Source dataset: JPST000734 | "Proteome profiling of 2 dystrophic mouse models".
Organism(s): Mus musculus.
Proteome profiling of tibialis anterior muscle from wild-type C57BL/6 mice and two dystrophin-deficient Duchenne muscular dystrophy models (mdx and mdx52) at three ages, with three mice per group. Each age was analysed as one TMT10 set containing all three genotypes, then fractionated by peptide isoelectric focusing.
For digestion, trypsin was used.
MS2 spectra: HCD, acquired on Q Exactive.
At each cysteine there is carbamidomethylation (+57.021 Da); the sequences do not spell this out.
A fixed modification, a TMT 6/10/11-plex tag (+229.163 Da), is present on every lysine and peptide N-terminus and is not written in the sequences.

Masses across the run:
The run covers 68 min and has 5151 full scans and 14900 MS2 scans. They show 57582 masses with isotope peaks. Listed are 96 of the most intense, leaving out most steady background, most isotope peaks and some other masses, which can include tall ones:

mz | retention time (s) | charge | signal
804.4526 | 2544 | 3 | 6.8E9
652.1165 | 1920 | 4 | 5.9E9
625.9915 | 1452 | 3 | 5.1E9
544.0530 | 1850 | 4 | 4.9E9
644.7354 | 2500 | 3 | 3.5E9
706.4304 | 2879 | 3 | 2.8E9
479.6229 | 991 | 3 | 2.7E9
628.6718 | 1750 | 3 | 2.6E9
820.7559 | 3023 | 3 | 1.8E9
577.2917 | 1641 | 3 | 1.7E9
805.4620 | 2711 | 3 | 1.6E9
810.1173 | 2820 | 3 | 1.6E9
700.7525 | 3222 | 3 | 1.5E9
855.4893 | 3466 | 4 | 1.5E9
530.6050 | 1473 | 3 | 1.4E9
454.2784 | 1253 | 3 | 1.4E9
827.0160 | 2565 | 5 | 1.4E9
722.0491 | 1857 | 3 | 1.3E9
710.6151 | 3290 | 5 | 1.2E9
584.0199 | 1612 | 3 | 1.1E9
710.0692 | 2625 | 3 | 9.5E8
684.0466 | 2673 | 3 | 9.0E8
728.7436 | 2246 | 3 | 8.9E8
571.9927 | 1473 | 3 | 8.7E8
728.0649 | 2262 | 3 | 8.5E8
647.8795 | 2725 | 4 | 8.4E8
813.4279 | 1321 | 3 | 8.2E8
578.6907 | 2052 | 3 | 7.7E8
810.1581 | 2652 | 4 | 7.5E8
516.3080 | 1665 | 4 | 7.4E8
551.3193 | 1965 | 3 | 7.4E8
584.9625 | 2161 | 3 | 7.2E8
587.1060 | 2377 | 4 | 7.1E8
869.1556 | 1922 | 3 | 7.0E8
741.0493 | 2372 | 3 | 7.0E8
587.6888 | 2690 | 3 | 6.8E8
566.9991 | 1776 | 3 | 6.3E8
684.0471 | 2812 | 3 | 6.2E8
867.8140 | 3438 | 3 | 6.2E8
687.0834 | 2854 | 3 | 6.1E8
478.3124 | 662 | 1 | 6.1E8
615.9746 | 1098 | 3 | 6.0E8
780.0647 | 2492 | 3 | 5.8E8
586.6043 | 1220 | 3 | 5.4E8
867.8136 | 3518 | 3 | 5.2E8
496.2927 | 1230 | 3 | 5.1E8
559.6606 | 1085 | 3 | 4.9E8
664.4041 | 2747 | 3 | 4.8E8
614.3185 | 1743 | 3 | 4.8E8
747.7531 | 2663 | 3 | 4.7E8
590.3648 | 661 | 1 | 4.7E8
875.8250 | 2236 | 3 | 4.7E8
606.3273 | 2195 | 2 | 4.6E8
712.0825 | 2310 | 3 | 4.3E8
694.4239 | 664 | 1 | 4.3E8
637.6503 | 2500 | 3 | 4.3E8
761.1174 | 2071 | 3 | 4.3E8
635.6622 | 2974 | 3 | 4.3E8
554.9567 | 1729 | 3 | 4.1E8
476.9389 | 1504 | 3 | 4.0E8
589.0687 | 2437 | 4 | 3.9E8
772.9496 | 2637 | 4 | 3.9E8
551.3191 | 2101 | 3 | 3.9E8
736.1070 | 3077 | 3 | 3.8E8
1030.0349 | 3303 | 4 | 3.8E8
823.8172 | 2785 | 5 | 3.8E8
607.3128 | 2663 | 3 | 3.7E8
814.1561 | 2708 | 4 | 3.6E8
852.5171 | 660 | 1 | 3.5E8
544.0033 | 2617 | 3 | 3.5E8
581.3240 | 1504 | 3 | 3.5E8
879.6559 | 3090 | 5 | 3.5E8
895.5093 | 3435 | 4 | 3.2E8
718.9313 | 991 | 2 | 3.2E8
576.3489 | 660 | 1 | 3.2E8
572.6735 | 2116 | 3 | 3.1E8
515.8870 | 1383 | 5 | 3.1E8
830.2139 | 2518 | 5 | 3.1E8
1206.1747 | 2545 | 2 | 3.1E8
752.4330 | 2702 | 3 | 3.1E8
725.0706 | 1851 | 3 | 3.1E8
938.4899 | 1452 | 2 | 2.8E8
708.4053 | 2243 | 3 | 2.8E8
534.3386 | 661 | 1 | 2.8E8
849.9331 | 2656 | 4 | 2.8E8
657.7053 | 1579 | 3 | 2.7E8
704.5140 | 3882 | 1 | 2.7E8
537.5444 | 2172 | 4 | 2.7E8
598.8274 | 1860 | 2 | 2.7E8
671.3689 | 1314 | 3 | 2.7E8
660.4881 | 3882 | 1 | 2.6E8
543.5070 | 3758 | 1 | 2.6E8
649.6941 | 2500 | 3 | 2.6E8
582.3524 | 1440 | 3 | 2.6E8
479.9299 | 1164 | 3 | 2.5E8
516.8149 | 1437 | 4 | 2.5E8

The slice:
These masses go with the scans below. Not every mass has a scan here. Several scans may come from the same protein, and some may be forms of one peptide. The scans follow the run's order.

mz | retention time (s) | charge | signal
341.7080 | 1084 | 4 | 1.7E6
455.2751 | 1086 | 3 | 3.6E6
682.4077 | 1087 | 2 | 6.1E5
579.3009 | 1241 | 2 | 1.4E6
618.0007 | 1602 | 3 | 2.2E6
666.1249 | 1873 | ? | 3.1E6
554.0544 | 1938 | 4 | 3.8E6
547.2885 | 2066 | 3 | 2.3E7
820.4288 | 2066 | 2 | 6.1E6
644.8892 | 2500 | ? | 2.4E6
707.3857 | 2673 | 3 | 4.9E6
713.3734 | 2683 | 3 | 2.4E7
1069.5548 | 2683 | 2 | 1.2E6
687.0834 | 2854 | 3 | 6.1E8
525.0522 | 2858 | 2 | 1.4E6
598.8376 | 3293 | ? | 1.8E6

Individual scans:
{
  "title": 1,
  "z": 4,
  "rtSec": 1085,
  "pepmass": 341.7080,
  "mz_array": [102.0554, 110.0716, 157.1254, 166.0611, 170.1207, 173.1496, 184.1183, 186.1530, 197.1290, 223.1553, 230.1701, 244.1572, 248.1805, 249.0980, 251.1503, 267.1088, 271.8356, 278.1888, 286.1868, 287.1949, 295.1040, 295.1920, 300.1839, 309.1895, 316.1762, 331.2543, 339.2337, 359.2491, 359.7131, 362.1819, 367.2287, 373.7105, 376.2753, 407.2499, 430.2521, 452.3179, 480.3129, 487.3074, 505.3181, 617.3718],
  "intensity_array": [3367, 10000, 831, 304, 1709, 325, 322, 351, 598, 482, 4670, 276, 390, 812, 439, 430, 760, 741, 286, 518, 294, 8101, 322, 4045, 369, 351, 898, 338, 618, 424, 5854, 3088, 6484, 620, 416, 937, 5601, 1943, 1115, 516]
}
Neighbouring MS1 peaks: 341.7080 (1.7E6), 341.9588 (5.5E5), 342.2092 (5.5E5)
Candidate: HIHELEK 0.99
Fragment annotation:
mz,ion
102.0554,immonium E
110.0716,immonium H
184.1183,b1^2
223.1553,int(IH-CO)
230.1701,whole tag
244.1572,y2-H2O^2
249.0980,int(HE-H2O)
251.1503,int(IH)
267.1088,int(HE)
300.1839,b3-H2O^2
309.1895,b3^2
339.2337,a1
359.2491,y1-NH3
367.2287,b1
373.7105,b4^2
376.2753,y1
430.2521,b5^2
452.3179,a2
480.3129,b2
487.3074,y2-H2O
505.3181,y2
617.3718,b3

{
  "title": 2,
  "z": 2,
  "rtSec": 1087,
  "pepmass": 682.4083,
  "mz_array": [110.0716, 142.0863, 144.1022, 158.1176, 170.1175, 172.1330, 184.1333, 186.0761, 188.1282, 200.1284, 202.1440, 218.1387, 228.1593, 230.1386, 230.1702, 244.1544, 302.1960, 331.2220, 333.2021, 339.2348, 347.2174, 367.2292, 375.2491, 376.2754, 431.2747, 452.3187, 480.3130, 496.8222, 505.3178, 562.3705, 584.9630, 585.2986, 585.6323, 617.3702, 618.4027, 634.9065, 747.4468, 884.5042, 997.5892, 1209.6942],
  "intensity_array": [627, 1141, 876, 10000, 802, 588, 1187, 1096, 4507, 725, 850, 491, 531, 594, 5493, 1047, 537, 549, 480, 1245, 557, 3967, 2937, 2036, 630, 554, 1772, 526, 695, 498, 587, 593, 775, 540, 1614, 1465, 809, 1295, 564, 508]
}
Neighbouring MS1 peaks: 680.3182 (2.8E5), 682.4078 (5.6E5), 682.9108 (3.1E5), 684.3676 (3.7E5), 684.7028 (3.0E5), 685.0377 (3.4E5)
The same neutral mass as scan 1, at another charge and at about the same time. The peaks in common include scan 1's b1, b2, b3, y1 and y2.
Candidate: HIHELEK 0.99
Fragment annotation:
mz,ion
110.0716,immonium H
230.1702,whole tag
339.2348,a1
367.2292,b1
376.2754,y1
452.3187,a2
480.3130,b2
505.3178,y2
617.3702,b3
618.4027,y3
747.4468,y4
884.5042,y5
997.5892,y6

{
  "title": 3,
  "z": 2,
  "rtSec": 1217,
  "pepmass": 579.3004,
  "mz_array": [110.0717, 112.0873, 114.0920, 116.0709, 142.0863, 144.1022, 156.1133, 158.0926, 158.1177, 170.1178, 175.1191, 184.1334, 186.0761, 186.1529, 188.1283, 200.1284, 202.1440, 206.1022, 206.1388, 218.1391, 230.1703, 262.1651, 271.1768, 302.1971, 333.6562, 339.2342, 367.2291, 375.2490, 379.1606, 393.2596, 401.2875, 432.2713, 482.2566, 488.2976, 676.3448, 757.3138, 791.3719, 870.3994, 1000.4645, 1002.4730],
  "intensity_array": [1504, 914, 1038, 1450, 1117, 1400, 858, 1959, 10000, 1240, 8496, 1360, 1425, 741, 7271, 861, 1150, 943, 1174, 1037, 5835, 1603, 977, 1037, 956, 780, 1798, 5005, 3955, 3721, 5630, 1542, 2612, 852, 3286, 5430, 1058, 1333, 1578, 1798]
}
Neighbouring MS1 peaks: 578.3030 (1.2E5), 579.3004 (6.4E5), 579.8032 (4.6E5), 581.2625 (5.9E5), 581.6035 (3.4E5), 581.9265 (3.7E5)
Candidate: HDCDLLR 0.98
Fragment annotation:
mz,ion
110.0717,immonium H
112.0873,immonium R-NH3
158.0926,y1-NH3
175.1191,y1
230.1703,whole tag
271.1768,y2-NH3
339.2342,a1
367.2291,b1
379.1606,b4^2
401.2875,y3
482.2566,b2
676.3448,y5
757.3138,b4
791.3719,y6
870.3994,b5

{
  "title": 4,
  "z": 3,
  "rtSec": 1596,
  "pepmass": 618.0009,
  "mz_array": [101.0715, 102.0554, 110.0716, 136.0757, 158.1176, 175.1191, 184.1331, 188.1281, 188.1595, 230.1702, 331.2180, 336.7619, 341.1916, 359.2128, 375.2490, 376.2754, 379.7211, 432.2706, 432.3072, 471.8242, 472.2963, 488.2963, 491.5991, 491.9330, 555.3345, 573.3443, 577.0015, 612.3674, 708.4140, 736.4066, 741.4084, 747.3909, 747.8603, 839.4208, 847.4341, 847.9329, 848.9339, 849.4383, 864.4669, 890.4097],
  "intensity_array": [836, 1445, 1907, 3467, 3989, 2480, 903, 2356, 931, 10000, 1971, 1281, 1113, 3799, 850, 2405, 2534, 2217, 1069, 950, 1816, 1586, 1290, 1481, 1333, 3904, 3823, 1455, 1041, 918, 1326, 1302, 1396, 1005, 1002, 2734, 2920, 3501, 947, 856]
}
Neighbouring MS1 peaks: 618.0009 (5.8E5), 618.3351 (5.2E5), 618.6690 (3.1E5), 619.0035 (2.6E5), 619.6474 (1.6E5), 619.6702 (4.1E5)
Candidate: ELTYQTEED[Dehydrated]RK 0.85
Fragment annotation:
mz,ion
101.0715,immonium Q
102.0554,immonium E
136.0757,immonium Y
230.1702,whole tag
331.2180,a1
359.2128,b1
376.2754,y1
379.7211,y4^2
472.2963,b2
555.3345,b3-H2O
573.3443,b3
612.3674,y3-NH3
708.4140,a4
736.4066,b4
741.4084,y4-NH3
747.3909,y10^2
847.4341,b5-NH3
864.4669,b5

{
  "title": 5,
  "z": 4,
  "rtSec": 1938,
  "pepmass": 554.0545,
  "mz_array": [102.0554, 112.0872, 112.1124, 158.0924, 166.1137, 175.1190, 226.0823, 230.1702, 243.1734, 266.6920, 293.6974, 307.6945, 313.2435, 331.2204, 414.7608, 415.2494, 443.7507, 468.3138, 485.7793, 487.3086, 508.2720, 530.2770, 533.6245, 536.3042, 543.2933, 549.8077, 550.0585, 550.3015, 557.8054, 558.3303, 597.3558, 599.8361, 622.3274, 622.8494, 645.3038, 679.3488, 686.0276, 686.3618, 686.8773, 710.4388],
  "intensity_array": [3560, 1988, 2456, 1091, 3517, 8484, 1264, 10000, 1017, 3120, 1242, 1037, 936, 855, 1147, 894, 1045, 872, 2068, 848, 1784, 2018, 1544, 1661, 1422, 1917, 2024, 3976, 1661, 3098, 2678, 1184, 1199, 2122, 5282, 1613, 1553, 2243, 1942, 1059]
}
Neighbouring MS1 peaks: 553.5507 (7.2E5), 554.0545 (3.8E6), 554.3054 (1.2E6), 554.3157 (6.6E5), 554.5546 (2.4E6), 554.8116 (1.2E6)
Candidate: VRELENEVEN[Ammonia-loss]EQKR 0.70
Fragment annotation:
mz,ion
102.0554,immonium E
112.0872,immonium R-NH3
158.0924,y1-NH3
175.1190,y1
230.1702,whole tag
243.1734,b2^2
266.6920,y2^2
307.6945,b3^2
443.7507,y5^2
468.3138,b2-NH3
485.7793,b6^2
508.2720,y6^2
550.3015,b7^2
557.8054,y7^2
597.3558,b3-NH3
599.8361,b8^2
622.3274,y8^2
679.3488,y9^2
710.4388,b4-NH3

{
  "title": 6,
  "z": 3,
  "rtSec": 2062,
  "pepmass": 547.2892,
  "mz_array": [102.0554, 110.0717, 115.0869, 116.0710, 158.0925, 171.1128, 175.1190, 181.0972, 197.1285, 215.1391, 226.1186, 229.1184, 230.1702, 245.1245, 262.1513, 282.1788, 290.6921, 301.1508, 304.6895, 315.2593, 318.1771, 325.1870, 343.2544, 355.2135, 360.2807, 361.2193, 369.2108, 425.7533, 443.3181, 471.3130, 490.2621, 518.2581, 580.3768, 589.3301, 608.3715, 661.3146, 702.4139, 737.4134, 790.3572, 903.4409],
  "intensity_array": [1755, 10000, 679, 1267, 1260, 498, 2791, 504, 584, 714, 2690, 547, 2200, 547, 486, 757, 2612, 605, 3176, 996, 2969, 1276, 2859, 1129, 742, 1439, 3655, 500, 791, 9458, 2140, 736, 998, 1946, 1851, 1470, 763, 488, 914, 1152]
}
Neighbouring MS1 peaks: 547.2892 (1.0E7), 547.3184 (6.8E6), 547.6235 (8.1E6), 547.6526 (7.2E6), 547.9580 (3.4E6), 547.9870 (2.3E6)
Candidate: IQHELEE[Methyl]AEE[Methyl]R 0.45; or LQHELEE[Methyl]AEE[Methyl]R 0.45
Fragment annotation (first sequence):
mz,ion
102.0554,immonium E
110.0717,immonium H
158.0925,y1-NH3
175.1190,y1
230.1702,whole tag
301.1508,y2-NH3
304.6895,b3^2
315.2593,a1
318.1771,y2
343.2544,b1
369.2108,b4^2
425.7533,b5^2
443.3181,a2
471.3130,b2
518.2581,y4
580.3768,a3
608.3715,b3
661.3146,y5
737.4134,b4
790.3572,y6
903.4409,y7

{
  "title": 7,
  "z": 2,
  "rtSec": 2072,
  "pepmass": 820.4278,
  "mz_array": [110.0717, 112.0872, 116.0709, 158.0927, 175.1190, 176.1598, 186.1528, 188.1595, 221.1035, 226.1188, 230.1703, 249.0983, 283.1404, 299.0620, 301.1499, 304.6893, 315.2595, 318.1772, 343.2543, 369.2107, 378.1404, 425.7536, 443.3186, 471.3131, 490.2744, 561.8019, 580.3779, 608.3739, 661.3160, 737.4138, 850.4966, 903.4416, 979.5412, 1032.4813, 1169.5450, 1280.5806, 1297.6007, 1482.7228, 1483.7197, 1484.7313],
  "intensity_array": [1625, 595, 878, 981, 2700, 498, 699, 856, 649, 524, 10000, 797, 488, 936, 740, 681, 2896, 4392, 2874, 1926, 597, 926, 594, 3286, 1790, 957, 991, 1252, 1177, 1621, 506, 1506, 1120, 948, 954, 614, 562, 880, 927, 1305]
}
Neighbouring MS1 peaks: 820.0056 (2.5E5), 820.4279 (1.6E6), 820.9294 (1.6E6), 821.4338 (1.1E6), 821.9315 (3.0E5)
Candidate: IQHELEE[Methyl]AEE[Methyl]R 0.40; or LQHELEE[Methyl]AEE[Methyl]R 0.40; or IQHELEEAE[Methyl]E[Methyl]R 0.05
Fragment annotation (first sequence):
mz,ion
110.0717,immonium H
112.0872,immonium R-NH3
158.0927,y1-NH3
175.1190,y1
230.1703,whole tag
301.1499,y2-NH3
315.2595,a1
318.1772,y2
343.2543,b1
425.7536,b5^2
443.3186,a2
471.3131,b2
490.2744,b6^2
561.8019,b7^2
580.3779,a3
608.3739,b3
661.3160,y5
737.4138,b4
850.4966,b5
903.4416,y7
979.5412,b6
1032.4813,y8
1169.5450,y9
1280.5806,y10-NH3
1297.6007,y10

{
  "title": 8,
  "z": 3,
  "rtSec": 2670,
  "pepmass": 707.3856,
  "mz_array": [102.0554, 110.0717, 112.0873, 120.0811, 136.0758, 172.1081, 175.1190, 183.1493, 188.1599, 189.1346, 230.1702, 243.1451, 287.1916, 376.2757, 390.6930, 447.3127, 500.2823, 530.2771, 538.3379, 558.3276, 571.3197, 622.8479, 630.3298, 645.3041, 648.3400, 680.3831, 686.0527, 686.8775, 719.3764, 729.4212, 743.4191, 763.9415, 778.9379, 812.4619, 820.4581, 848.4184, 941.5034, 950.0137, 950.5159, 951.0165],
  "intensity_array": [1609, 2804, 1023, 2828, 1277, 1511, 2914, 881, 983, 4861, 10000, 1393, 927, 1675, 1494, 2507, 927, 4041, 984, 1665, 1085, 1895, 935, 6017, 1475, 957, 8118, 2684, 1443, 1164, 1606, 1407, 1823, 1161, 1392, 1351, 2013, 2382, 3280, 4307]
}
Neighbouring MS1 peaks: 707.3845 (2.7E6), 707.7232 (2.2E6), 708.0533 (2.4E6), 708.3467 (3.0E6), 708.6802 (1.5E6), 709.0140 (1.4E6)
Candidate: GQDDLKEQLAM[Oxidation]VE[Methyl]R 0.65; or GQDDLKEQLAM[Oxidation]VER[Methyl] 0.20
Fragment annotation (first sequence):
mz,ion
102.0554,immonium E
112.0873,immonium R-NH3
175.1190,y1
230.1702,whole tag
287.1916,b1
500.2823,y4-CH4SO
530.2771,b3
558.3276,b6^2
571.3197,y5-CH4SO
622.8479,b7^2
645.3041,b4
686.0527,prec-CH4SO^3
686.8775,b8^2
729.4212,y10-H2O^2
743.4191,b9^2
778.9379,b10^2
812.4619,y7-CH4SO
941.5034,y8-CH4SO

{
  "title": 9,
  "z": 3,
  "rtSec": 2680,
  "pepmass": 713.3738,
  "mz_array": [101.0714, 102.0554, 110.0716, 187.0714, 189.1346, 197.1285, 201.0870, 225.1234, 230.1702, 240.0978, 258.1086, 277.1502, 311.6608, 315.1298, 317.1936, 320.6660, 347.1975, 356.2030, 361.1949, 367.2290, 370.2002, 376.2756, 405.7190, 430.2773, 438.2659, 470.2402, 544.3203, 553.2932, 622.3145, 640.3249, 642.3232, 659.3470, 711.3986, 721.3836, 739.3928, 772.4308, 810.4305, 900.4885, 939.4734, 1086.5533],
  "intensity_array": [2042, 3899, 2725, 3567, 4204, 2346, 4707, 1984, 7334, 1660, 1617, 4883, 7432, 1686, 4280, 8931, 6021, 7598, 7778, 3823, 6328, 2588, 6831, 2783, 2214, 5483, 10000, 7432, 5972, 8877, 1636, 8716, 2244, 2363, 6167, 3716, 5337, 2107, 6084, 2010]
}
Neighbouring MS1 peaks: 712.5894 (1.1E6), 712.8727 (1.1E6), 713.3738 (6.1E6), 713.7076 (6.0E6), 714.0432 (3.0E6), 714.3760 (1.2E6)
Candidate: HADSVAELGEQIDNLQR[Methyl] 0.90
Fragment annotation:
mz,ion
101.0714,immonium Q
102.0554,immonium E
110.0716,immonium H
187.0714,int(AD)
189.1346,y1
201.0870,int(AE)
230.1702,whole tag
240.0978,int(EQ-H2O)
258.1086,int(EQ)
277.1502,b3^2
311.6608,b4-H2O^2
315.1298,int(GEQ)
317.1936,y2
320.6660,b4^2
361.1949,b5-H2O^2
367.2290,b1
370.2002,b5^2
405.7190,b6^2
430.2773,y3
438.2659,b2
470.2402,b7^2
544.3203,y4
553.2932,b3
622.3145,b4-H2O
640.3249,b4
642.3232,y5-NH3
659.3470,y5
711.3986,a5
721.3836,b5-H2O
739.3928,b5
772.4308,y6
810.4305,b6
900.4885,y7
939.4734,b7
1086.5533,y9

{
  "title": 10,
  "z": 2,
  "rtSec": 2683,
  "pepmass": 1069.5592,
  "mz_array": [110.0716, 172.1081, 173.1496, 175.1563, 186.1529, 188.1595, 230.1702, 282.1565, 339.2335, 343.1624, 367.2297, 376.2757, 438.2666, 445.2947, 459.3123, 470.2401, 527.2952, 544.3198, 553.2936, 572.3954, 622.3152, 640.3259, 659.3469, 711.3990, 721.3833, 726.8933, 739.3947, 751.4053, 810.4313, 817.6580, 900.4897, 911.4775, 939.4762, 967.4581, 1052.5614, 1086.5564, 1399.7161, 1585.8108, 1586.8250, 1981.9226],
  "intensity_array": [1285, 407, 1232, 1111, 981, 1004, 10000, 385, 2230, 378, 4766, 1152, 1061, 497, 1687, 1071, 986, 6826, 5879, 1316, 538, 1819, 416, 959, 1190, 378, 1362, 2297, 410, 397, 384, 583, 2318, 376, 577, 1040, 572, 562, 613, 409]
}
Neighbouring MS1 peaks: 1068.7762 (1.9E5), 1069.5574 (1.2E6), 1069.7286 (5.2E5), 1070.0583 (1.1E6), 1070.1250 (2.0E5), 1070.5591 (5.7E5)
The same neutral mass as scan 9, at another charge and at about the same time. Recurring here: that scan's b4, b5, b6, b7, y4, y5, y7 and y9.
Candidate: HADSVAELGEQIDNLQR[Methyl] 0.90
Fragment annotation:
mz,ion
110.0716,immonium H
172.1081,y1-NH3
230.1702,whole tag
339.2335,a1
343.1624,int(IDN)
367.2297,b1
438.2666,b2
527.2952,y4-NH3
544.3198,y4
553.2936,b3
622.3152,b4-H2O
640.3259,b4
659.3469,y5
711.3990,a5
721.3833,b5-H2O
739.3947,b5
810.4313,b6
900.4897,y7
911.4775,a7
939.4762,b7
1052.5614,b8
1086.5564,y9
1399.7161,y12
1585.8108,y14
1586.8250,y14 isotope

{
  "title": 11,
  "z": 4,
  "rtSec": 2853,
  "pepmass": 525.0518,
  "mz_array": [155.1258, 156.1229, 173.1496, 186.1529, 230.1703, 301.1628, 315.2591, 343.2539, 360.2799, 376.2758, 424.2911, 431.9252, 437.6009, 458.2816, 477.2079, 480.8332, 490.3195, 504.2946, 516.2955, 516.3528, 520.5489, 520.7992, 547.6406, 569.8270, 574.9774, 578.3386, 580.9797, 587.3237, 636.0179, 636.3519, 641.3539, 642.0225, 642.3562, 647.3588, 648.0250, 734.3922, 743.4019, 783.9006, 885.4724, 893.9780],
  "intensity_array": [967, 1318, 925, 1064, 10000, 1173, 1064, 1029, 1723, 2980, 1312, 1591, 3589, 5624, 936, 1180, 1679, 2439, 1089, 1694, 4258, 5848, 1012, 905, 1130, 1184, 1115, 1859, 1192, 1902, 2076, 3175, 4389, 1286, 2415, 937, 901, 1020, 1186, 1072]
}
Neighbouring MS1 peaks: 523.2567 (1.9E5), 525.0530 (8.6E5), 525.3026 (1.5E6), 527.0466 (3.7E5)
Candidate: LDEAEQLALKGGK with a calcium ion in place of two protons (+37.947 Da) (unlocalised) 0.45; or LDEAEQIALKGGK, carrying a calcium ion in place of two protons (+37.947 Da) at an undetermined site 0.45
Fragment annotation (first sequence):
mz,ion
230.1703,whole tag
315.2591,a1
343.2539,b1
376.2758,y1
424.2911,y4^2
458.2816,b2
480.8332,y5^2
490.3195,y3
504.2946,y10^3
516.3528,y6^2
520.5489,prec-H2O^4
520.7992,prec-NH3^4
587.3237,b3

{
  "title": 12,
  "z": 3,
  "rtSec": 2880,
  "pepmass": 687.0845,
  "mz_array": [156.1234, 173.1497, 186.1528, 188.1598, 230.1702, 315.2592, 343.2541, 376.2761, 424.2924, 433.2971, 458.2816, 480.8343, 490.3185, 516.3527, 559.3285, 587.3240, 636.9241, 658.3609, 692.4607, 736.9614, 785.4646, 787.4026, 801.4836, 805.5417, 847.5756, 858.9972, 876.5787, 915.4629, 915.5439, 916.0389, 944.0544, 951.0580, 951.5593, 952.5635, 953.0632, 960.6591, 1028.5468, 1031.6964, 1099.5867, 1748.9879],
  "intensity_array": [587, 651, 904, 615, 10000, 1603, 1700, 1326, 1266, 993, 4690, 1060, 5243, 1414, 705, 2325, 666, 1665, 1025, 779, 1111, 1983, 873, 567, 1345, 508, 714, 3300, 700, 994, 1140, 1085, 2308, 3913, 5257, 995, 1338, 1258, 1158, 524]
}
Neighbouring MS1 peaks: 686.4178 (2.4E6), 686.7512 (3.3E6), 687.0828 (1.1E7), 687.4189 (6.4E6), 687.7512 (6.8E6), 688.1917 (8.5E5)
Candidate: LDEAEQLALKGGK 0.50; or LDEAEQIALKGGK 0.50
Fragment annotation (first sequence):
mz,ion
230.1702,whole tag
315.2592,a1
343.2541,b1
376.2761,y1
424.2924,y4^2
433.2971,y2
458.2816,b2
480.8343,y5^2
490.3185,y3
516.3527,y6^2
559.3285,a3
587.3240,b3
636.9241,y8^2
658.3609,b4
736.9614,y10^2
785.4646,b10^2
787.4026,b5
801.4836,y11^2
847.5756,y4
858.9972,y12^2
915.4629,b6
960.6591,y5
1028.5468,b7
1031.6964,y6
1099.5867,b8

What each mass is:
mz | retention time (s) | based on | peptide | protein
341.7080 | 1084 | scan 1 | HIHELEK | Myh4 (or a close relative)
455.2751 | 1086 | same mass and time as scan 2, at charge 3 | HIHELEK | Myh4 (or a close relative)
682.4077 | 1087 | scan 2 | HIHELEK | Myh4 (or a close relative)
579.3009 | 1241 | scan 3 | HDCDLLR | Myh4 (or a close relative)
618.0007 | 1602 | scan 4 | ELTYQTEED[Dehydrated]RK | Myh4 (or a close relative)
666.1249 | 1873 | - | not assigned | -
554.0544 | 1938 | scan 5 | VRELENEVEN[Ammonia-loss]EQKR (uncertain) | Myh4, if the peptide is right
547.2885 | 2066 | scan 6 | IQHELEE[Methyl]AEE[Methyl]R (I or L uncertain) | Myh4 (or a close relative)
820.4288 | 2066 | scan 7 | IQHELEE[Methyl]AEE[Methyl]R (site uncertain) | Myh4 (or a close relative)
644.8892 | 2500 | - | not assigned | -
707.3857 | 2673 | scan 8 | GQDDLKEQLAM[Oxidation]VE[Methyl]R (site uncertain) | Myh4
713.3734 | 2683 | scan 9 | HADSVAELGEQIDNLQR[Methyl] | Myh4 (or a close relative)
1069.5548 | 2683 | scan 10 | HADSVAELGEQIDNLQR[Methyl] | Myh4 (or a close relative)
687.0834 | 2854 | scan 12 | LDEAEQLALKGGK (I or L uncertain) | Myh4 (or a close relative)
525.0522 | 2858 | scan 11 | LDEAEQLALKGGK, carrying a calcium ion in place of two protons (+37.947 Da) at an undetermined site (I or L uncertain) | Myh4 (or a close relative)
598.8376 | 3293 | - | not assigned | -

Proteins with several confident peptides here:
- Scans 1, 2, 3, 4, 6, 7, 8, 9, 10, 11 and 12: 7 peptides of Myosin-4 (Myh4, Q5SX39). These scans cover residues 1200-1216, 1342-1348, 1526-1532, 1667-1680, 1801-1813, 1853-1863 and 1903-1913 of its 1939 residues. 6 of the peptides could also come from a close relative. Scan 5 may belong here too.